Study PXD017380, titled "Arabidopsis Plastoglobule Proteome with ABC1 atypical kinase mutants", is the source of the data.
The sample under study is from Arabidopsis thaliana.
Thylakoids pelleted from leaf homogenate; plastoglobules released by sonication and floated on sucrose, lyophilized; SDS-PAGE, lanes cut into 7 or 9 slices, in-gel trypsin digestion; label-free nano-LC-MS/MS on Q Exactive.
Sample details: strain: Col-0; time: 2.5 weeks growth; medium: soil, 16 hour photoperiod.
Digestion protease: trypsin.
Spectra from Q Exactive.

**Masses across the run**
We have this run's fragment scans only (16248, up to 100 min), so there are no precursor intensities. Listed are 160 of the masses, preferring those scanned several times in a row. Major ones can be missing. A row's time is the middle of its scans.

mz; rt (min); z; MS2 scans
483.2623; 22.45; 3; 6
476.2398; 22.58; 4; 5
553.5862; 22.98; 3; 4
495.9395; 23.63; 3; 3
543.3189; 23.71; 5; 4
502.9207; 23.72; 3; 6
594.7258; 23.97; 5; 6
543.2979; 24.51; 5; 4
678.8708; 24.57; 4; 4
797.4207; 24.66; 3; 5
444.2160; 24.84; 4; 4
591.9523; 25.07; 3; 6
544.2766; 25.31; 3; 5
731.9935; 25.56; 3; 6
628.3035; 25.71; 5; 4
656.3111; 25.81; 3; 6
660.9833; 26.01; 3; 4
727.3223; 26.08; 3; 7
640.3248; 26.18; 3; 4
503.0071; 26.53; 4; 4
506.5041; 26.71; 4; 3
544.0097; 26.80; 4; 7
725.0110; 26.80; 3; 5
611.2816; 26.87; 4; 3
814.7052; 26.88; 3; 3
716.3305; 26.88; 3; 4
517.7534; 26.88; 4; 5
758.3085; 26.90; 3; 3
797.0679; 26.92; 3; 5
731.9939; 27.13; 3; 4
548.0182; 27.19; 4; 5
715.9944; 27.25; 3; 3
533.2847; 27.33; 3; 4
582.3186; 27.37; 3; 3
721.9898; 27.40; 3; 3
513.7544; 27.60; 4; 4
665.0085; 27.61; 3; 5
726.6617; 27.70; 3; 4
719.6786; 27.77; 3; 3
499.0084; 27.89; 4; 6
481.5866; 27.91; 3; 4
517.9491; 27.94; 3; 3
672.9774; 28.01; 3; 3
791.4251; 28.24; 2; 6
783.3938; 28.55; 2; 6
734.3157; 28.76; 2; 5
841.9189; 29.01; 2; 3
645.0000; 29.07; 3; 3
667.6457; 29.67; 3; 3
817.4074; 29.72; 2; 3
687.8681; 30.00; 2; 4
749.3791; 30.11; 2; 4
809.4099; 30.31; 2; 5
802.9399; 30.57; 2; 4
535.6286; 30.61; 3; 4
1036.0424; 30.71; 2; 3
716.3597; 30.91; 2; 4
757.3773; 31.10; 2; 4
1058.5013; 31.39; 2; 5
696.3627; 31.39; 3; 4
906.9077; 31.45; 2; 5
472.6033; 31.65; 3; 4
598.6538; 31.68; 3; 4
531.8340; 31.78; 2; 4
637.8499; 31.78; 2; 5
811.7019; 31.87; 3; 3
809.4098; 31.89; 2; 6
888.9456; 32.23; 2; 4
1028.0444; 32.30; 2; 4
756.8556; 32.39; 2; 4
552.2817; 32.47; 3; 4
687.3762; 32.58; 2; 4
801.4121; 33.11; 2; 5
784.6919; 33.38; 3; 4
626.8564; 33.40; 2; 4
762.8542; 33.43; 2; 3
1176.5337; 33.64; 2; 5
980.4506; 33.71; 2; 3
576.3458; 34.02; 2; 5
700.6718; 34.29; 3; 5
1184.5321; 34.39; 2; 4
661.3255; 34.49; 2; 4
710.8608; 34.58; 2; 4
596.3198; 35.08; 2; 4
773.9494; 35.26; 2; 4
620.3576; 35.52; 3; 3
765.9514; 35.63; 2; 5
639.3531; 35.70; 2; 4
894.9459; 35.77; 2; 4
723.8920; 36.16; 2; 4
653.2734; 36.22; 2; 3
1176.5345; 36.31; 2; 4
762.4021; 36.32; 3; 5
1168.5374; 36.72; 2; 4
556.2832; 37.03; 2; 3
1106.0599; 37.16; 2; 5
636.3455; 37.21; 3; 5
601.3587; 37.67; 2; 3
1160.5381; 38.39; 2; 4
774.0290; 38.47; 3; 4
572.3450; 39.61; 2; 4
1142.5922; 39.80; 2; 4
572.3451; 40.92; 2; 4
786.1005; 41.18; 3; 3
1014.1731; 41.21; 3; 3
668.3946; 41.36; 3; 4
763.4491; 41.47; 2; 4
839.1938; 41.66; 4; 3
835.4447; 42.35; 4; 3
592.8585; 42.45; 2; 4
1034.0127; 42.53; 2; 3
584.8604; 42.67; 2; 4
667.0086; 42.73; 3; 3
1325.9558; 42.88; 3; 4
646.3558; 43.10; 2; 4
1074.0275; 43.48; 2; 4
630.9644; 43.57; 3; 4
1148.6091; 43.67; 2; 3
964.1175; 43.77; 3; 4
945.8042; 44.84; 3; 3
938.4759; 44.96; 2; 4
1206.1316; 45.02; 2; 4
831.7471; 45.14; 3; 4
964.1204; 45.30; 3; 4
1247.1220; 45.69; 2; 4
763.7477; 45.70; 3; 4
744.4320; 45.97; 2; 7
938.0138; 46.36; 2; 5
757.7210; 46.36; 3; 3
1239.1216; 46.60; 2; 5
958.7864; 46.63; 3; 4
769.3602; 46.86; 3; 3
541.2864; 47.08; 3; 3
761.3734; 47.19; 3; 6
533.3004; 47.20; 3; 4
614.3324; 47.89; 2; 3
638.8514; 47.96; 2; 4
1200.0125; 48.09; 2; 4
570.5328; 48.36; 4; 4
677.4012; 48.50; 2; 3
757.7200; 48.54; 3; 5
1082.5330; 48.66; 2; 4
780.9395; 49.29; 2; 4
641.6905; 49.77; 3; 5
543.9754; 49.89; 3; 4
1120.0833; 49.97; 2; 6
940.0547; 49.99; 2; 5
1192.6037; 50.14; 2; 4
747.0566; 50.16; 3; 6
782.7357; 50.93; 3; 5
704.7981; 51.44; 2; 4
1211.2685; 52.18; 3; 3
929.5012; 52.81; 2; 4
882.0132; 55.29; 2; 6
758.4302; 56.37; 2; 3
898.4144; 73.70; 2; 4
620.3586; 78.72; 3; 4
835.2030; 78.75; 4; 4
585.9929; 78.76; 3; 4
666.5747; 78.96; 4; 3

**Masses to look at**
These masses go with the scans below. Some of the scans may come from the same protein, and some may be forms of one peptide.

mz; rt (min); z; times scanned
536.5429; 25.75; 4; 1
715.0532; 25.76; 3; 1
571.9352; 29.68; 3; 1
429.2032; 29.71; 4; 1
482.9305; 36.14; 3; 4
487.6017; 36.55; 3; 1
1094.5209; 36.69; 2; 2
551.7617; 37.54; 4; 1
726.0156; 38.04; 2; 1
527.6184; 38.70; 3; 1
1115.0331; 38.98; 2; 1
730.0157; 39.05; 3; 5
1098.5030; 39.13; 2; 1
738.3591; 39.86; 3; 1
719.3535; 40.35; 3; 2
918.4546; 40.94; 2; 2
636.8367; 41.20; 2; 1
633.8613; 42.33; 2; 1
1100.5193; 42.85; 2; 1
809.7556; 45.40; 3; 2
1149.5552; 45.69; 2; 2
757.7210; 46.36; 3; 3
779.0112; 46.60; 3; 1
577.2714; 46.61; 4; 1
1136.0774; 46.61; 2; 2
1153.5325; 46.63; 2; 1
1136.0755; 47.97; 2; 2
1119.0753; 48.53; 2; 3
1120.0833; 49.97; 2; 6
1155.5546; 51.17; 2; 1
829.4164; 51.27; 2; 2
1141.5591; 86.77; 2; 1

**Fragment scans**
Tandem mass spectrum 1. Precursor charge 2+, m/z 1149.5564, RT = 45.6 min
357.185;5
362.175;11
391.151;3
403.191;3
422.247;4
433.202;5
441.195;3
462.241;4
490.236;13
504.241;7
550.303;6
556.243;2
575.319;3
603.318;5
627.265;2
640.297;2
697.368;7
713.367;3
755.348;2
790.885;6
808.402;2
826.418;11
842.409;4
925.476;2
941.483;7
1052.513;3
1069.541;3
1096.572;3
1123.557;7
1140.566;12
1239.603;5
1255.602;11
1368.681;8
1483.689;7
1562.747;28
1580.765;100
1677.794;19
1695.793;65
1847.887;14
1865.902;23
Hits: unknown

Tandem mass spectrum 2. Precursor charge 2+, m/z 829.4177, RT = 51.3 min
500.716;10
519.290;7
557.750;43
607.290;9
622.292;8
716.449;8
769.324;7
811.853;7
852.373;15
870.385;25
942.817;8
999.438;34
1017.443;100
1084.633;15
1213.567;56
Hits:
1. M[Oxidation]PTFFETFPVVLVD - 0.65
Protein: Photosystem II CP47 reaction center protein (psbB, P56777), if the peptide is right
Identified fragments:
* 769.324 = b6
* 870.385 = b7
* 1017.443 = b8
* 1213.567 = b10
* 852.373 = b7-H2O
* 999.438 = b8-H2O

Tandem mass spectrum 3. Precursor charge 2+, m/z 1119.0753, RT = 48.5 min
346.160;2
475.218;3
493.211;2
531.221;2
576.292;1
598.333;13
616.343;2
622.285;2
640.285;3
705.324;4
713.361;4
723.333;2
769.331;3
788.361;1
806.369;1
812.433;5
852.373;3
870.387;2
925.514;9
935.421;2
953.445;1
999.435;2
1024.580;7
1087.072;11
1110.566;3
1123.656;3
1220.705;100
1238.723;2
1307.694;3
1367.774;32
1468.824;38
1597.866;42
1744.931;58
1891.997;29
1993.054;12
Hits: no reliable match

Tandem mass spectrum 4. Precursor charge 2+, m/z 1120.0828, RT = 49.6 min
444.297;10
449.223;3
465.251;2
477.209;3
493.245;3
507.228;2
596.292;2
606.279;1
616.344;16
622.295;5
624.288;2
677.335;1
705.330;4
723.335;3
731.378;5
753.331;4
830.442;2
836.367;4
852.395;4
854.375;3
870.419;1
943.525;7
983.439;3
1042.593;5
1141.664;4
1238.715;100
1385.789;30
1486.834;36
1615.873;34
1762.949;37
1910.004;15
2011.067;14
Hits:
1. MPTFFETFPVVLVDGDGIVR - 0.99
Protein: Photosystem II CP47 reaction center protein (psbB, P56777)
Identified fragments:
* 444.297 = y4
* 616.344 = y6
* 731.378 = y7
* 830.442 = y8
* 943.525 = y9
* 1042.593 = y10
* 1141.664 = y11
* 1238.715 = y12
* 1385.789 = y13
* 1486.834 = y14
* 1615.873 = y15
* 1762.949 = y16
* 1910.004 = y17
* 2011.067 = y18
* 624.288 = b5
* 753.331 = b6
* 854.375 = b7
* 606.279 = b5-H2O
* 836.367 = b7-H2O
* 983.439 = b8-H2O
* 596.292 = a5
* 493.245 = internal PTFF
* 723.335 = internal PTFFET

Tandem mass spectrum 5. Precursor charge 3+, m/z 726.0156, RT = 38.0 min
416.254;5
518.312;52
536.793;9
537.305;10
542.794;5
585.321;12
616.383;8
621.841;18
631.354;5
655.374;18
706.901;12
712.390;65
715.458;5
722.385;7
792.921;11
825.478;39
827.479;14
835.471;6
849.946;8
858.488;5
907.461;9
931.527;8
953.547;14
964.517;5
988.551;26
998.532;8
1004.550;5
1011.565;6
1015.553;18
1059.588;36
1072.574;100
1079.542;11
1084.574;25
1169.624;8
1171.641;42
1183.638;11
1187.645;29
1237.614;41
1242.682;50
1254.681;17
Hits:
1. AGSM[Oxidation]DNGDGIAVGW[Trp->Kynurenin]LGHPVFR - 0.90
Protein: Photosystem II CP47 reaction center protein (psbB, P56777)
Identified fragments:
* 518.312 = y4
* 655.374 = y5
* 712.390 = y6
* 825.478 = y7
* 1015.553 = y8
* 1072.574 = y9
* 536.793 = y9(2+)
* 1171.641 = y10
* 1242.682 = y11
* 621.841 = y11(2+)
* 706.901 = y13(2+)
* 792.921 = y15(2+)
* 849.946 = y16(2+)
* 907.461 = y17(2+)
* 998.532 = y8-NH3

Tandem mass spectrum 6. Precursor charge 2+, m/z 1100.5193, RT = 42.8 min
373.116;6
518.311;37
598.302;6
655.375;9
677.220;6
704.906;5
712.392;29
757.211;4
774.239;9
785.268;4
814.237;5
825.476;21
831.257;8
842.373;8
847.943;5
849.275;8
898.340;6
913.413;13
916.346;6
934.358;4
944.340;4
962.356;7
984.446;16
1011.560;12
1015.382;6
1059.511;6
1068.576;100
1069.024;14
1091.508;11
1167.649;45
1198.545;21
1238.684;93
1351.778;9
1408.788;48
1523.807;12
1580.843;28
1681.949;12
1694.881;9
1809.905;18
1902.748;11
Against scan 5, the neutral mass is about 24.00 Da heavier. Shared peaks include scan 5's y4, y5, y6 and y7.
Hits:
1. AGS[Formyl]M[Oxidation]DNGDGIAVGWLGHPVFR - 0.65
2. [Formyl]-AGSM[Oxidation]DNGDGIAVGWLGHPVFR - 0.15
The doubt is over which residue is modified.
Protein: Photosystem II CP47 reaction center protein (psbB, P56777)
Identified fragments under the best match:
* 518.311 = y4
* 655.375 = y5
* 712.392 = y6
* 825.476 = y7
* 1011.560 = y8
* 1068.576 = y9
* 1167.649 = y10
* 1238.684 = y11
* 1351.778 = y12
* 1408.788 = y13
* 704.906 = y13(2+)
* 1523.807 = y14
* 1580.843 = y15
* 1694.881 = y16
* 847.943 = y16(2+)
* 1809.905 = y17
* 677.220 = b7
* 849.275 = b9
* 962.356 = b10
* 373.116 = b4-H2O
* 774.239 = b8-H2O
* 785.268 = b9-CH4SO
* 831.257 = b9-H2O
* 944.340 = b10-H2O
* 1015.382 = b11-H2O
* 934.358 = a10
* 1091.508 = prec-H2O(2+)

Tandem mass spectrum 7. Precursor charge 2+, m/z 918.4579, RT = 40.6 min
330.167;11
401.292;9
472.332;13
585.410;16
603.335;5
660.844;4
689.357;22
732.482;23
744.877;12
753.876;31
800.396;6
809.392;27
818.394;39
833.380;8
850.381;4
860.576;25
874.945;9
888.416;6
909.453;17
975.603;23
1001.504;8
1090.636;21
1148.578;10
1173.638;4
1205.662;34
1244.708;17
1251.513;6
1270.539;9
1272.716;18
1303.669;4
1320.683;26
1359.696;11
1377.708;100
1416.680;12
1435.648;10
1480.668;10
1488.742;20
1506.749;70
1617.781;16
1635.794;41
Hits:
1. SLEEGDDDDKFLALLR - 0.99
Protein: Annexin D1 (ANN1, Q9SYT0)
Identified fragments:
* 401.292 = y3
* 472.332 = y4
* 585.410 = y5
* 732.482 = y6
* 860.576 = y7
* 975.603 = y8
* 1090.636 = y9
* 1205.662 = y10
* 603.335 = y10(2+)
* 1320.683 = y11
* 660.844 = y11(2+)
* 1377.708 = y12
* 689.357 = y12(2+)
* 1506.749 = y13
* 753.876 = y13(2+)
* 1635.794 = y14
* 818.394 = y14(2+)
* 874.945 = y15(2+)
* 330.167 = b3
* 1251.513 = b11
* 1435.648 = b13
* 1303.669 = y11-NH3
* 1359.696 = y12-H2O
* 1488.742 = y13-H2O
* 744.877 = y13-H2O(2+)
* 1617.781 = y14-H2O
* 809.392 = y14-H2O(2+)
* 909.453 = prec-H2O(2+)

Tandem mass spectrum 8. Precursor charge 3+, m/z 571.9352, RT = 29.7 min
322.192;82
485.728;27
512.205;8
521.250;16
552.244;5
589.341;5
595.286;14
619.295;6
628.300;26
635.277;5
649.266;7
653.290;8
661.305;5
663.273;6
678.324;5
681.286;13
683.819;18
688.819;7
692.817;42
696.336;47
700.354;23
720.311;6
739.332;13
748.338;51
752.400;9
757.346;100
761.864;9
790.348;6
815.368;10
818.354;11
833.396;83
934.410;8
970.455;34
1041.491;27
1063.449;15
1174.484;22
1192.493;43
Hits:
1. SLEEDVAHHTTGDFR - 0.99
Protein: Annexin D1 (ANN1, Q9SYT0)
Identified fragments:
* 322.192 = y2
* 595.286 = y5
* 696.336 = y6
* 833.396 = y7
* 970.455 = y8
* 485.728 = y8(2+)
* 1041.491 = y9
* 521.250 = y9(2+)
* 628.300 = y11(2+)
* 692.817 = y12(2+)
* 757.346 = y13(2+)
* 678.324 = y6-H2O
* 619.295 = y11-H2O(2+)
* 683.819 = y12-H2O(2+)
* 748.338 = y13-H2O(2+)

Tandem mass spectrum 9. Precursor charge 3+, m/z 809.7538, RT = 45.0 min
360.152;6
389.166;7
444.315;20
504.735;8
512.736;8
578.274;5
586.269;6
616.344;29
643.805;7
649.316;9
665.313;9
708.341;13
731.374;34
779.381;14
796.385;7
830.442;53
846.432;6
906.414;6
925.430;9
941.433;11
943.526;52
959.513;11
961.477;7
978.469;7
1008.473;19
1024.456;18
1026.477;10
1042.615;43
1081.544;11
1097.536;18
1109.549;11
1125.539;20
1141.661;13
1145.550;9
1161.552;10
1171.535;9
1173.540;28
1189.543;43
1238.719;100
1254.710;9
Hits:
1. RM[Dioxidation]PTFFETFPVVLVDGDGIVR - 0.35
Protein: Photosystem II CP47 reaction center protein (psbB, P56777), if the peptide is right
Identified fragments:
* 616.344 = y6
* 731.374 = y7
* 830.442 = y8
* 943.526 = y9
* 1141.661 = y11
* 1238.719 = y12
* 665.313 = b5
* 941.433 = b7
* 1189.543 = b9
* 643.805 = b10(2+)
* 1024.456 = b8-H2O
* 512.736 = b8-H2O(2+)
* 1171.535 = b9-H2O
* 586.269 = b9-H2O(2+)
* 1161.552 = a9

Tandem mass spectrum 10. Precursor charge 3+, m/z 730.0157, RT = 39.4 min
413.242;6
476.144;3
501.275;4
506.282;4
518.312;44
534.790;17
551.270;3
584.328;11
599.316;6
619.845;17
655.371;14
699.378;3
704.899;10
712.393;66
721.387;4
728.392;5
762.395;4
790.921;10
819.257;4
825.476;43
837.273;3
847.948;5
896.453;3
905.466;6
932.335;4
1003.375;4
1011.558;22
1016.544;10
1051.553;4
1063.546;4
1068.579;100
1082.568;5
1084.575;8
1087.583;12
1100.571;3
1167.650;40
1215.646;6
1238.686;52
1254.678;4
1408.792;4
Compared with scan 5, the neutral mass is about 12.00 Da heavier. Shared peaks include scan 5's y4, y5, y6 and y7.
Hits:
1. AGSM[Dioxidation]DNGDGIAVGWLGHPVFR - 0.85
Protein: Photosystem II CP47 reaction center protein (psbB, P56777)
Identified fragments:
* 518.312 = y4
* 655.371 = y5
* 712.393 = y6
* 825.476 = y7
* 413.242 = y7(2+)
* 1011.558 = y8
* 506.282 = y8(2+)
* 1068.579 = y9
* 534.790 = y9(2+)
* 1167.650 = y10
* 584.328 = y10(2+)
* 1238.686 = y11
* 619.845 = y11(2+)
* 1408.792 = y13
* 704.899 = y13(2+)
* 790.921 = y15(2+)
* 847.948 = y16(2+)
* 905.466 = y17(2+)
* 837.273 = b9
* 1051.553 = y9-NH3
* 896.453 = y17-H2O(2+)
* 476.144 = b5-H2O
* 819.257 = b9-H2O
* 1003.375 = b11-H2O

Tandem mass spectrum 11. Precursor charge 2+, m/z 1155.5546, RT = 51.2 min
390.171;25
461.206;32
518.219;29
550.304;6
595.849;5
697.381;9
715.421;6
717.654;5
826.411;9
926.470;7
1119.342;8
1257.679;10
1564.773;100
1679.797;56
Hits:
1. [Formyl]-DVFAGIDPDLDAQVEFGAFQK - 0.40
Protein: Photosystem II CP47 reaction center protein (psbB, P56777), if the peptide is right
Identified fragments:
* 550.304 = y5
* 697.381 = y6
* 826.411 = y7
* 1564.773 = y14
* 1679.797 = y15
* 390.171 = b3
* 461.206 = b4
* 518.219 = b5

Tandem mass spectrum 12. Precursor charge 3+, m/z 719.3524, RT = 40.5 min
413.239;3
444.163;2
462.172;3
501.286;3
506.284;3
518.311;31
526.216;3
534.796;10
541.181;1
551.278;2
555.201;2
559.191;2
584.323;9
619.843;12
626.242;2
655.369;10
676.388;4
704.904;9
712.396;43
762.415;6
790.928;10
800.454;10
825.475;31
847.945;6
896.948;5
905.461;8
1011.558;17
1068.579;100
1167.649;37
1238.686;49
Compared with scan 10, the neutral mass is about 31.99 Da lighter. Shared peaks include that scan's y10, y10(2+), y11, y11(2+), y13(2+), y15(2+), y16(2+) and y17(2+).
Hits:
1. AGSMDNGDGIAVGWLGHPVFR - 0.99
Protein: Photosystem II CP47 reaction center protein (psbB, P56777)
Identified fragments:
* 518.311 = y4
* 655.369 = y5
* 712.396 = y6
* 825.475 = y7
* 413.239 = y7(2+)
* 1011.558 = y8
* 506.284 = y8(2+)
* 1068.579 = y9
* 534.796 = y9(2+)
* 1167.649 = y10
* 584.323 = y10(2+)
* 1238.686 = y11
* 619.843 = y11(2+)
* 676.388 = y12(2+)
* 704.904 = y13(2+)
* 762.415 = y14(2+)
* 790.928 = y15(2+)
* 847.945 = y16(2+)
* 905.461 = y17(2+)
* 462.172 = b5
* 501.286 = y4-NH3
* 896.948 = y17-NH3(2+)
* 444.163 = b5-H2O
* 559.191 = b6-NH3

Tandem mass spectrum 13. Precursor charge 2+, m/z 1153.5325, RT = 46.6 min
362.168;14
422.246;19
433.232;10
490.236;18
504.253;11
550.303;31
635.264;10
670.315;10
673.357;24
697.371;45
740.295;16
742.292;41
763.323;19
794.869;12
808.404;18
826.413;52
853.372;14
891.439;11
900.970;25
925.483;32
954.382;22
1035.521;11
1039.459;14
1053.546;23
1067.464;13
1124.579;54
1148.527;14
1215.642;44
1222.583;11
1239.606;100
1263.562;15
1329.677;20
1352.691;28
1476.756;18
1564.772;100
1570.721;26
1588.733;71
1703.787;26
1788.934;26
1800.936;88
Hits:
1. DVFAGIDPDLDAQVEFGAFQK, carrying an aluminium ion in place of three protons (+23.958 Da) at an undetermined site - 0.90
Protein: Photosystem II CP47 reaction center protein (psbB, P56777)
Identified fragments:
* 422.246 = y3
* 550.303 = y5
* 697.371 = y6
* 826.413 = y7
* 925.483 = y8
* 1053.546 = y9
* 1124.579 = y10
* 1239.606 = y11
* 1352.691 = y12
* 1564.772 = y14
* 490.236 = b5
* 954.382 = b9
* 1067.464 = b10
* 808.404 = y7-H2O
* 1222.583 = y11-NH3

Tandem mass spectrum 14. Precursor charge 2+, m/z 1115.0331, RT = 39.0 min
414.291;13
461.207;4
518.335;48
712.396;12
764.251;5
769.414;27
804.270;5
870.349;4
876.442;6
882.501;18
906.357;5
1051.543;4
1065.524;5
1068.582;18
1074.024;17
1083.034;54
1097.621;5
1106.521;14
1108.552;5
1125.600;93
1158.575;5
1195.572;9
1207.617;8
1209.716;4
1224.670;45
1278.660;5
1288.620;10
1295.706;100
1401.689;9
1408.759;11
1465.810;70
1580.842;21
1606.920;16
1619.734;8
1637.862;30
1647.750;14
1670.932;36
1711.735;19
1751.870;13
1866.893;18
Compared with scan 5, the neutral mass is about 53.03 Da heavier. Moved by the same mass, divided by the ion's charge: scan 5's y8 to 1068.582, y9 to 1125.600, y10 to 1224.670, y11 to 1295.706, y16(2+) to 876.442.
Hits:
1. AGSM[Oxidation]DNGDGIAVGWLGH[Carbamidomethyl]PVFR - 0.85
Protein: Photosystem II CP47 reaction center protein (psbB, P56777)
Identified fragments:
* 712.396 = y5
* 769.414 = y6
* 882.501 = y7
* 1068.582 = y8
* 1125.600 = y9
* 1224.670 = y10
* 1295.706 = y11
* 1465.810 = y13
* 1580.842 = y14
* 1637.862 = y15
* 876.442 = y16(2+)
* 764.251 = b8
* 1711.735 = b17
* 1051.543 = y8-NH3
* 1108.552 = y9-NH3
* 1278.660 = y11-NH3
* 1647.750 = b17-CH4SO
* 1083.034 = prec-CH4SO(2+)
* 1106.521 = prec-NH3(2+)

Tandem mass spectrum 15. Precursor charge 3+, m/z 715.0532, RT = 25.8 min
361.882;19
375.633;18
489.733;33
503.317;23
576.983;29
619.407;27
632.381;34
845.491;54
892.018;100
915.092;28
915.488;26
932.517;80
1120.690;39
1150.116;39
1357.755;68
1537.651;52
Hits:
1. DGTSPTVKPAASVSGGVETVKR - 0.60
Protein: T1N15.25 (Q9LP61), if the peptide is right
Identified fragments:
* 632.381 = y5
* 845.491 = y8
* 932.517 = y9
* 1357.755 = y14
* 892.018 = y18(2+)
* 915.488 = y9-NH3

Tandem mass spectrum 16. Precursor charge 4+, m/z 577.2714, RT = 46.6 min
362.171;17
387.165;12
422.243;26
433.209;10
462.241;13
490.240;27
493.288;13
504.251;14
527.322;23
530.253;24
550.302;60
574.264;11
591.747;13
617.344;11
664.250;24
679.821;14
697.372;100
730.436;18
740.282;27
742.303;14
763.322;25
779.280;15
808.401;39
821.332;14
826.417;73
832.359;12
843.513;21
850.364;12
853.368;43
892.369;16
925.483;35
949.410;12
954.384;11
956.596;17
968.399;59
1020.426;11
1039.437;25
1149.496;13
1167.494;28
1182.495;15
Same neutral mass as scan 13, in a different charge state and at about the same time. Recurring here: that scan's b9, y3, y5, y6, y7 and y8.
Hits:
1. DVFAGIDPDLDAQVEFGAFQK + an aluminium ion in place of three protons (+23.958 Da) (site open) - 0.90
Protein: Photosystem II CP47 reaction center protein (psbB, P56777)
Identified fragments:
* 422.243 = y3
* 550.302 = y5
* 697.372 = y6
* 826.417 = y7
* 925.483 = y8
* 362.171 = b3
* 433.209 = b4
* 742.303 = b7
* 954.384 = b9
* 1182.495 = b11
* 808.401 = y7-H2O
* 504.251 = internal QVEF

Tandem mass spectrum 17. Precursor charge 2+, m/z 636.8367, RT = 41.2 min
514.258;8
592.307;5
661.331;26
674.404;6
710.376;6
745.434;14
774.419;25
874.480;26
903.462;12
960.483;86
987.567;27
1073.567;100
Hits:
1. AQLGEIFELD[Dehydrated]R - 0.70
2. AQLGEIFE[Dehydrated]LDR - 0.20
The doubt is over which residue is modified.
Protein: Photosystem II CP47 reaction center protein (psbB, P56777)
Identified fragments under the best match:
* 661.331 = y5
* 774.419 = y6
* 903.462 = y7
* 960.483 = y8
* 1073.567 = y9
* 592.307 = y10-H2O(2+)

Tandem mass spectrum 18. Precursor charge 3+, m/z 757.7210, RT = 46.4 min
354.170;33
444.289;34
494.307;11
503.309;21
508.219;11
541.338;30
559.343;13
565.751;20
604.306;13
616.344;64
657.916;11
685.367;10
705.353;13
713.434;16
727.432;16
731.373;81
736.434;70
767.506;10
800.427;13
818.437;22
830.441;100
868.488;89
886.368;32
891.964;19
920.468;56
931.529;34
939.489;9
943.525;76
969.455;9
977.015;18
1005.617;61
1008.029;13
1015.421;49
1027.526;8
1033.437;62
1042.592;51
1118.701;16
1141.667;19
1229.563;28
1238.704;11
Hits:
1. M[Oxidation]P[Oxidation]TFFETFPVVLVDGDGIVR - 0.35
Protein: Photosystem II CP47 reaction center protein (psbB, P56777), if the peptide is right
Identified fragments:
* 444.289 = y4
* 616.344 = y6
* 731.373 = y7
* 830.441 = y8
* 943.525 = y9
* 1042.592 = y10
* 1141.667 = y11
* 1238.704 = y12
* 886.368 = b7
* 1033.437 = b8
* 1229.563 = b10
* 1015.421 = b8-H2O

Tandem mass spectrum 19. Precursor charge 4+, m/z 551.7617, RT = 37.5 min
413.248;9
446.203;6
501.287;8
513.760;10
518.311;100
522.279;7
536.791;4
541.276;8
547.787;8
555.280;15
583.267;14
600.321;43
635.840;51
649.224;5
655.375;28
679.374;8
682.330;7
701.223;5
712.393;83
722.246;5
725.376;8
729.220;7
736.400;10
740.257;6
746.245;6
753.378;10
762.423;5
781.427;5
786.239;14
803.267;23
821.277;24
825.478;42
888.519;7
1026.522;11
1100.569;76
Relative to scan 10, this peptide measures about 15.99 Da heavier. The peaks in common include scan 10's y4, y5, y6, y7 and y7(2+).
Hits:
1. AGSM[Oxidation]DNGDGIAVGW[Dioxidation]LGHPVFR - 0.90
Protein: Photosystem II CP47 reaction center protein (psbB, P56777)
Identified fragments:
* 518.311 = y4
* 655.375 = y5
* 712.393 = y6
* 825.478 = y7
* 413.248 = y7(2+)
* 522.279 = y8(2+)
* 1100.569 = y9
* 600.321 = y10(2+)
* 635.840 = y11(2+)
* 649.224 = b7
* 821.277 = b9
* 501.287 = y4-NH3
* 1026.522 = y8-NH3
* 513.760 = y8-NH3(2+)
* 746.245 = b8-H2O
* 803.267 = b9-H2O
* 446.203 = internal AVGW[Dioxidation]

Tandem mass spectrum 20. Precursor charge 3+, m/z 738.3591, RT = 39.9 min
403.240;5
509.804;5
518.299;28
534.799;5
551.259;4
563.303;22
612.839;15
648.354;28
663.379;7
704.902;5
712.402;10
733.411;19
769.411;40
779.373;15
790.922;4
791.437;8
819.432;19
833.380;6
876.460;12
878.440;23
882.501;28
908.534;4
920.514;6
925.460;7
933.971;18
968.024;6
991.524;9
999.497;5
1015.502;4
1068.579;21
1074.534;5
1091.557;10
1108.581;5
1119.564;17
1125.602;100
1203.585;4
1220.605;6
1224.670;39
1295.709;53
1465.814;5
Compared with scan 12, the neutral mass is about 57.02 Da heavier. Shifted by that mass, divided by the ion's charge: that scan's y5 to 712.402, y6 to 769.411, y7 to 882.501, y8 to 1068.579, y8(2+) to 534.799.
Hits:
1. AGSMDNGDGIAVGWLGH[Carbamidomethyl]PVFR - 0.70
Protein: Photosystem II CP47 reaction center protein (psbB, P56777), if the peptide is right
Identified fragments:
* 712.402 = y5
* 769.411 = y6
* 882.501 = y7
* 1068.579 = y8
* 534.799 = y8(2+)
* 1125.602 = y9
* 563.303 = y9(2+)
* 1224.670 = y10
* 612.839 = y10(2+)
* 1295.709 = y11
* 648.354 = y11(2+)
* 704.902 = y12(2+)
* 1465.814 = y13
* 733.411 = y13(2+)
* 790.922 = y14(2+)
* 819.432 = y15(2+)
* 876.460 = y16(2+)
* 933.971 = y17(2+)
* 999.497 = y18(2+)
* 1108.581 = y9-NH3
* 925.460 = y17-NH3(2+)

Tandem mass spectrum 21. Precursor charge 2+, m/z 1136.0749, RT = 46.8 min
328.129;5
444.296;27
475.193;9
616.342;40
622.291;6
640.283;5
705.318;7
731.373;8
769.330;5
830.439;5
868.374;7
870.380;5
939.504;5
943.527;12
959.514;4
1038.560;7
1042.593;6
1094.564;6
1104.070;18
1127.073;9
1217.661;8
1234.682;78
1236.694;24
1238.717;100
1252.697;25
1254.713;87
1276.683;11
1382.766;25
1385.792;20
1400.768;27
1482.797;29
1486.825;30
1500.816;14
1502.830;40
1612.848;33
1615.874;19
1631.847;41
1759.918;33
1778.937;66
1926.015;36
Against scan 4, the neutral mass is about 31.98 Da heavier. The peaks in common include scan 4's y4, y6, y7, y8, y9 and y10.
Hits:
1. M[Oxidation]PTFFETFP[Oxidation]VVLVDGDGIVR - 0.55
2. MP[Oxidation]TFFETFP[Oxidation]VVLVDGDGIVR - 0.10
The doubt is over which residue is modified.
Protein: Photosystem II CP47 reaction center protein (psbB, P56777), if the peptide is right
Identified fragments under the best match:
* 444.296 = y4
* 616.342 = y6
* 731.373 = y7
* 830.439 = y8
* 943.527 = y9
* 1042.593 = y10
* 1254.713 = y12
* 1502.830 = y14
* 1778.937 = y16
* 1926.015 = y17
* 640.283 = b5
* 769.330 = b6
* 870.380 = b7
* 1236.694 = y12-H2O
* 328.129 = b3-H2O
* 1127.073 = prec-H2O(2+)
* 622.291 = internal PTFFE

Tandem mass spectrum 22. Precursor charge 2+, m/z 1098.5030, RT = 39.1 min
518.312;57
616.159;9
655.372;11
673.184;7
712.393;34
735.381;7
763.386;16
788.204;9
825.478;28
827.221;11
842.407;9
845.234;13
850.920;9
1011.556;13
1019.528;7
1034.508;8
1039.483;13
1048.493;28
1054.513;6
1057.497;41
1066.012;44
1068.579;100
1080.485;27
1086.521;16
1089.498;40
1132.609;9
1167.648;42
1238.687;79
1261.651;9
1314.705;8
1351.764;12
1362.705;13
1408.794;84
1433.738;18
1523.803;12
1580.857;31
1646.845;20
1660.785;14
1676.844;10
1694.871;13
Relative to scan 19, this peptide measures about 8.03 Da lighter. Recurring here: that scan's y4, y5, y6 and y7.
Hits:
1. AGSM[Oxidation]DNGDGIAVGWLGHPVFR, carrying an aluminium ion in place of three protons (+23.958 Da) at an undetermined site - 0.90
Protein: Photosystem II CP47 reaction center protein (psbB, P56777)
Identified fragments:
* 518.312 = y4
* 655.372 = y5
* 712.393 = y6
* 825.478 = y7
* 1011.556 = y8
* 1068.579 = y9
* 1167.648 = y10
* 1238.687 = y11
* 1351.764 = y12
* 1408.794 = y13
* 1580.857 = y15
* 1694.871 = y16
* 616.159 = b6
* 673.184 = b7
* 845.234 = b9
* 827.221 = b9-H2O
* 1089.498 = prec-H2O(2+)

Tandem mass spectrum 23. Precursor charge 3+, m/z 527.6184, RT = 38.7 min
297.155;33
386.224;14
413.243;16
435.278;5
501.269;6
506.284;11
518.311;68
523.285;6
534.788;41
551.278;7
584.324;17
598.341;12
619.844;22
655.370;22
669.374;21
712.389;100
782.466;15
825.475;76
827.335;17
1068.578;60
Compared with scan 12, the neutral mass is about 575.20 Da lighter. Shared peaks include scan 12's y6, y7, y7(2+), y8(2+), y9, y9(2+), y10(2+) and y11(2+).
Hits:
1. GDGIAVGWLGHPVFR - 0.99
Protein: Photosystem II CP47 reaction center protein (psbB, P56777)
Identified fragments:
* 518.311 = y4
* 655.370 = y5
* 712.389 = y6
* 825.475 = y7
* 413.243 = y7(2+)
* 506.284 = y8(2+)
* 1068.578 = y9
* 534.788 = y9(2+)
* 584.324 = y10(2+)
* 619.844 = y11(2+)

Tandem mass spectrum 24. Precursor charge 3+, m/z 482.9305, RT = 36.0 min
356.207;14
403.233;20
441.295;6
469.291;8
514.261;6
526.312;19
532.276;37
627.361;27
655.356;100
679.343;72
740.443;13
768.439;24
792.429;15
Hits:
1. RAQLGEIFELDR - 0.99
Protein: Photosystem II CP47 reaction center protein (psbB, P56777)
Identified fragments:
* 403.233 = y3
* 532.276 = y4
* 679.343 = y5
* 792.429 = y6
* 356.207 = b3
* 469.291 = b4
* 526.312 = b5
* 655.356 = b6
* 768.439 = b7
* 514.261 = y4-H2O
* 441.295 = a4
* 627.361 = a6
* 740.443 = a7

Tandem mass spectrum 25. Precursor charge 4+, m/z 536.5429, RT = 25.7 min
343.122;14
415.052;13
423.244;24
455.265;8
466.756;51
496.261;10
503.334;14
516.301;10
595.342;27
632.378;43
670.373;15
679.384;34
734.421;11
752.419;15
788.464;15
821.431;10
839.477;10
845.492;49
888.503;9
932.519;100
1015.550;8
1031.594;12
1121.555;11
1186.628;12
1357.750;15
Hits:
1. DGTSPTVKPAASVSGGVETVKR - 0.90
Protein: T1N15.25 (Q9LP61)
Identified fragments:
* 503.334 = y4
* 632.378 = y5
* 788.464 = y7
* 845.492 = y8
* 423.244 = y8(2+)
* 932.519 = y9
* 466.756 = y9(2+)
* 1031.594 = y10
* 516.301 = y10(2+)
* 595.342 = y12(2+)
* 1357.750 = y14
* 679.384 = y14(2+)
* 670.373 = y14-H2O(2+)
* 734.421 = y15-H2O(2+)
* 343.122 = b4-H2O

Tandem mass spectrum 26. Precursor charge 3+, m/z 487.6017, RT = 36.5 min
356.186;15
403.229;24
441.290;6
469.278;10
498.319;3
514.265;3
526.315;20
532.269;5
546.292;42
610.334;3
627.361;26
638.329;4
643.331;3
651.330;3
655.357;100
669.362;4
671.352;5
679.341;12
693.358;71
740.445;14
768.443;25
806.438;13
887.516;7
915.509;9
Hits:
1. RAQLGEIFE[Methyl]LDR - 0.40
Protein: Photosystem II CP47 reaction center protein (psbB, P56777), if the peptide is right
Identified fragments:
* 403.229 = y3
* 546.292 = y4
* 693.358 = y5
* 806.438 = y6
* 526.315 = b5
* 655.357 = b6
* 768.443 = b7
* 915.509 = b8
* 638.329 = b6-NH3
* 498.319 = a5
* 627.361 = a6
* 740.445 = a7
* 887.516 = a8

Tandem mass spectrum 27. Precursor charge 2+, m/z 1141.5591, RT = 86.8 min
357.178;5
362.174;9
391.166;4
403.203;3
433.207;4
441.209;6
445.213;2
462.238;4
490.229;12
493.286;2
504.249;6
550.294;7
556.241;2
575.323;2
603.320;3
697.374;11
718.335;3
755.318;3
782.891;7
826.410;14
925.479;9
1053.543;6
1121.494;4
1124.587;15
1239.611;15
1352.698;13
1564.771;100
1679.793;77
Compared with scan 13, the neutral mass is about 23.95 Da lighter. Shared peaks include that scan's y6, y7, y8, y9, y10, y11, y12 and y14.
Hits:
1. DVFAGIDPDLDAQVEFGAFQK - 0.99
Protein: Photosystem II CP47 reaction center protein (psbB, P56777)
Identified fragments:
* 493.286 = y4
* 550.294 = y5
* 697.374 = y6
* 826.410 = y7
* 925.479 = y8
* 1053.543 = y9
* 1124.587 = y10
* 1239.611 = y11
* 1352.698 = y12
* 1564.771 = y14
* 782.891 = y14(2+)
* 1679.793 = y15
* 362.174 = b3
* 433.207 = b4
* 490.229 = b5
* 603.320 = b6
* 718.335 = b7
* 462.238 = a5
* 575.323 = a6
* 357.178 = internal QVE
* 504.249 = internal QVEF

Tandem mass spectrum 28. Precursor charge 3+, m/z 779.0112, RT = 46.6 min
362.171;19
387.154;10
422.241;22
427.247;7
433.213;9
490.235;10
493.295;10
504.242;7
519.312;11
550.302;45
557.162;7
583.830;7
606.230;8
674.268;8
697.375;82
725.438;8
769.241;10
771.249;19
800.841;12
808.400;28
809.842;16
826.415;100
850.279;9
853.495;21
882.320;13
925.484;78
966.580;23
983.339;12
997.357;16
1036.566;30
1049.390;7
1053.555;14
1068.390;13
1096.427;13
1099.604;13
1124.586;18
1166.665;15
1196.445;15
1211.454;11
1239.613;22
Relative to scan 27, this peptide measures about 52.91 Da heavier. Shared peaks include scan 27's b5, y5, y6, y7, y8, y9, y10 and y11. Moved by the same mass: scan 27's b7 to 771.249.
Hits:
1. DVFAGIDPDLDAQVEFGAFQK plus an iron(III) ion in place of three protons (+52.911 Da), site not determined - 0.90
Protein: Photosystem II CP47 reaction center protein (psbB, P56777)
Identified fragments:
* 422.241 = y3
* 550.302 = y5
* 697.375 = y6
* 826.415 = y7
* 925.484 = y8
* 1053.555 = y9
* 1124.586 = y10
* 1239.613 = y11
* 362.171 = b3
* 433.213 = b4
* 490.235 = b5
* 771.249 = b7
* 983.339 = b9
* 1096.427 = b10
* 1211.454 = b11
* 808.400 = y7-H2O

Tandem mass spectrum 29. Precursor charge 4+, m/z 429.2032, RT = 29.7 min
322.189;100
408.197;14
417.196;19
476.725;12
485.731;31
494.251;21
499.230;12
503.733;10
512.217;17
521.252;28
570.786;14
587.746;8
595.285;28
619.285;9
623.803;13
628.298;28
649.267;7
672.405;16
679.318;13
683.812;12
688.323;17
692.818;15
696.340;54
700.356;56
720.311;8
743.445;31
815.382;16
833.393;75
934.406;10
Same neutral mass as scan 8, in a different charge state and at about the same time. The peaks in common include scan 8's y2, y5, y6, y7, y8(2+), y9(2+), y11(2+) and y12(2+).
Hits:
1. SLEEDVAHHTTGDFR - 0.99
Protein: Annexin D1 (ANN1, Q9SYT0)
Identified fragments:
* 322.189 = y2
* 595.285 = y5
* 696.340 = y6
* 833.393 = y7
* 417.196 = y7(2+)
* 485.731 = y8(2+)
* 521.252 = y9(2+)
* 570.786 = y10(2+)
* 628.298 = y11(2+)
* 692.818 = y12(2+)
* 679.318 = y6-NH3
* 815.382 = y7-H2O
* 408.197 = y7-H2O(2+)
* 476.725 = y8-H2O(2+)
* 619.285 = y11-H2O(2+)
* 683.812 = y12-H2O(2+)

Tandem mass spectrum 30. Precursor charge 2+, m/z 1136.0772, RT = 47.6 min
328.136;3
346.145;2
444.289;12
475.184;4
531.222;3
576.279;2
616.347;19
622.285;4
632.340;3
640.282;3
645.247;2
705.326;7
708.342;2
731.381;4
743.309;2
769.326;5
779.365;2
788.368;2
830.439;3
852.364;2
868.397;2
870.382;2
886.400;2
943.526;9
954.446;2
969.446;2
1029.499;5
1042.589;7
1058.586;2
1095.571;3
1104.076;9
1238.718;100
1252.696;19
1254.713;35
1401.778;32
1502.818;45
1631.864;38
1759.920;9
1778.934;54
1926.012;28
Compared with scan 4, this peptide measures about 31.99 Da heavier. Shared peaks include scan 4's y4, y6, y7, y8, y9 and y10.
Hits:
1. M[Oxidation]PTFFETFP[Oxidation]VVLVDGDGIVR - 0.55
2. MP[Oxidation]TFFETFP[Oxidation]VVLVDGDGIVR - 0.10
The doubt is over which residue is modified.
Protein: Photosystem II CP47 reaction center protein (psbB, P56777), if the peptide is right
Identified fragments under the best match:
* 444.289 = y4
* 616.347 = y6
* 731.381 = y7
* 830.439 = y8
* 943.526 = y9
* 1042.589 = y10
* 1254.713 = y12
* 1401.778 = y13
* 1502.818 = y14
* 1631.864 = y15
* 1778.934 = y16
* 1926.012 = y17
* 346.145 = b3
* 640.282 = b5
* 769.326 = b6
* 870.382 = b7
* 328.136 = b3-H2O
* 705.326 = b6-CH4SO
* 852.364 = b7-H2O
* 1104.076 = prec-CH4SO(2+)
* 622.285 = internal PTFFE

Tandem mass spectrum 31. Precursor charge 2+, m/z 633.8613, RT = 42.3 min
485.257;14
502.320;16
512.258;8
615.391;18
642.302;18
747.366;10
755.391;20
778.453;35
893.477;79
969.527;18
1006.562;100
Hits:
1. FLIDYIQNLK - 0.90
Protein: FKBP12-interacting protein of 37 kDa (FIP37, Q9ZSZ8)
Identified fragments:
* 615.391 = y5
* 778.453 = y6
* 1006.562 = y8
* 893.477 = b7

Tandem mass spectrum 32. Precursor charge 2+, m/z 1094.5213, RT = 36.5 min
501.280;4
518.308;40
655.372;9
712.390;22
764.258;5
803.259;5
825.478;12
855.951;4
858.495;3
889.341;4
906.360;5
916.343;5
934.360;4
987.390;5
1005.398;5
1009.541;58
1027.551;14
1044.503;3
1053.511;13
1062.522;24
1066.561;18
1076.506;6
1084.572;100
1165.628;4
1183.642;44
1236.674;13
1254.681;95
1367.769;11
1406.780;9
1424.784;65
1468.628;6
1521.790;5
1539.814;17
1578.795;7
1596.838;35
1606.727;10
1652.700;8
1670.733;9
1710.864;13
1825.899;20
Compared with scan 14, this peptide measures about 41.02 Da lighter. The peaks in common include that scan's b8. Moved by the same mass: scan 14's b17 to 1670.733, y8 to 1027.551, y9 to 1084.572, y10 to 1183.642, y11 to 1254.681.
Hits:
1. AGSM[Oxidation]DNGDGIAVGW[Oxidation]LGHPVFR - 0.90
Protein: Photosystem II CP47 reaction center protein (psbB, P56777)
Identified fragments:
* 518.308 = y4
* 655.372 = y5
* 712.390 = y6
* 825.478 = y7
* 1027.551 = y8
* 1084.572 = y9
* 1183.642 = y10
* 1254.681 = y11
* 1367.769 = y12
* 1424.784 = y13
* 1539.814 = y14
* 1596.838 = y15
* 1710.864 = y16
* 855.951 = y16(2+)
* 1825.899 = y17
* 764.258 = b8
* 934.360 = b10
* 1005.398 = b11
* 1670.733 = b17
* 501.280 = y4-NH3
* 1521.790 = y14-H2O
* 803.259 = b9-H2O
* 916.343 = b10-H2O
* 987.390 = b11-H2O
* 1606.727 = b17-CH4SO
* 1652.700 = b17-H2O
* 906.360 = a10
* 1062.522 = prec-CH4SO(2+)

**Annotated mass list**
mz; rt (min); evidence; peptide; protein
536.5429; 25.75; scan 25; DGTSPTVKPAASVSGGVETVKR; T1N15.25 (Q9LP61)
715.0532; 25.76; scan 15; DGTSPTVKPAASVSGGVETVKR (uncertain); T1N15.25 (Q9LP61), if the peptide is right
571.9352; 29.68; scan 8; SLEEDVAHHTTGDFR; ANN1
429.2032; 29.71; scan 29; SLEEDVAHHTTGDFR; ANN1
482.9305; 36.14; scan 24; RAQLGEIFELDR; psbB
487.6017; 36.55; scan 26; RAQLGEIFE[Methyl]LDR (only a guess); psbB, if the peptide is right
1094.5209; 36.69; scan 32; AGSM[Oxidation]DNGDGIAVGW[Oxidation]LGHPVFR; psbB
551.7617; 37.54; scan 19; AGSM[Oxidation]DNGDGIAVGW[Dioxidation]LGHPVFR; psbB
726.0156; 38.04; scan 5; AGSM[Oxidation]DNGDGIAVGW[Trp->Kynurenin]LGHPVFR; psbB
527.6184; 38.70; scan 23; GDGIAVGWLGHPVFR; psbB
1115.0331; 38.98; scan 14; AGSM[Oxidation]DNGDGIAVGWLGH[Carbamidomethyl]PVFR; psbB
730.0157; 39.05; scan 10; AGSM[Dioxidation]DNGDGIAVGWLGHPVFR; psbB
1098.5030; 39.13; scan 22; AGSM[Oxidation]DNGDGIAVGWLGHPVFR, carrying an aluminium ion in place of three protons (+23.958 Da) at an undetermined site; psbB
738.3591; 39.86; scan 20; AGSMDNGDGIAVGWLGH[Carbamidomethyl]PVFR (uncertain); psbB, if the peptide is right
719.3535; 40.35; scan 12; AGSMDNGDGIAVGWLGHPVFR; psbB
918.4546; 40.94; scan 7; SLEEGDDDDKFLALLR; ANN1
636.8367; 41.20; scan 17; AQLGEIFELD[Dehydrated]R (site uncertain); psbB
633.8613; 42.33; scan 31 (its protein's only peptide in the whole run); FLIDYIQNLK; FIP37 (rests on one peptide)
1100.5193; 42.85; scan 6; AGS[Formyl]M[Oxidation]DNGDGIAVGWLGHPVFR (site uncertain); psbB
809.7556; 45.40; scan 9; RM[Dioxidation]PTFFETFPVVLVDGDGIVR (only a guess); psbB, if the peptide is right
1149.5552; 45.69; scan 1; unknown; -
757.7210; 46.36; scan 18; M[Oxidation]P[Oxidation]TFFETFPVVLVDGDGIVR (only a guess); psbB, if the peptide is right
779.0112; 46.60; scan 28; DVFAGIDPDLDAQVEFGAFQK and an iron(III) ion in place of three protons (+52.911 Da), position not fixed by the fragments; psbB
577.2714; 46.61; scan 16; DVFAGIDPDLDAQVEFGAFQK with an aluminium ion in place of three protons (+23.958 Da) (unlocalised); psbB
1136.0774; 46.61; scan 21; M[Oxidation]PTFFETFP[Oxidation]VVLVDGDGIVR (uncertain); psbB, if the peptide is right
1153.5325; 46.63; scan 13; DVFAGIDPDLDAQVEFGAFQK, carrying an aluminium ion in place of three protons (+23.958 Da) at an undetermined site; psbB
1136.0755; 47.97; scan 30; M[Oxidation]PTFFETFP[Oxidation]VVLVDGDGIVR (uncertain); psbB, if the peptide is right
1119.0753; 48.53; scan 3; unknown; -
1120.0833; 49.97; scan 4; MPTFFETFPVVLVDGDGIVR; psbB
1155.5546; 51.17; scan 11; [Formyl]-DVFAGIDPDLDAQVEFGAFQK (only a guess); psbB, if the peptide is right
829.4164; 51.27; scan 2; M[Oxidation]PTFFETFPVVLVD (uncertain); psbB, if the peptide is right
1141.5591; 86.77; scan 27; DVFAGIDPDLDAQVEFGAFQK; psbB

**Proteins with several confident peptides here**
- Scans 4, 5, 6, 10, 12, 13, 14, 16, 17, 19, 22, 23, 24, 27, 28 and 32: 6 peptides of Photosystem II CP47 reaction center protein (psbB, P56777). These scans cover residues 327-347, 359-378, 423-434 and 477-497 of its 508 residues. Scans 2, 9, 11, 18, 20, 21, 26 and 30 may belong here too.
- Scans 7, 8 and 29: 2 peptides of Annexin D1 (ANN1, Q9SYT0). These scans cover residues 132-146 and 219-234 of its 317 residues.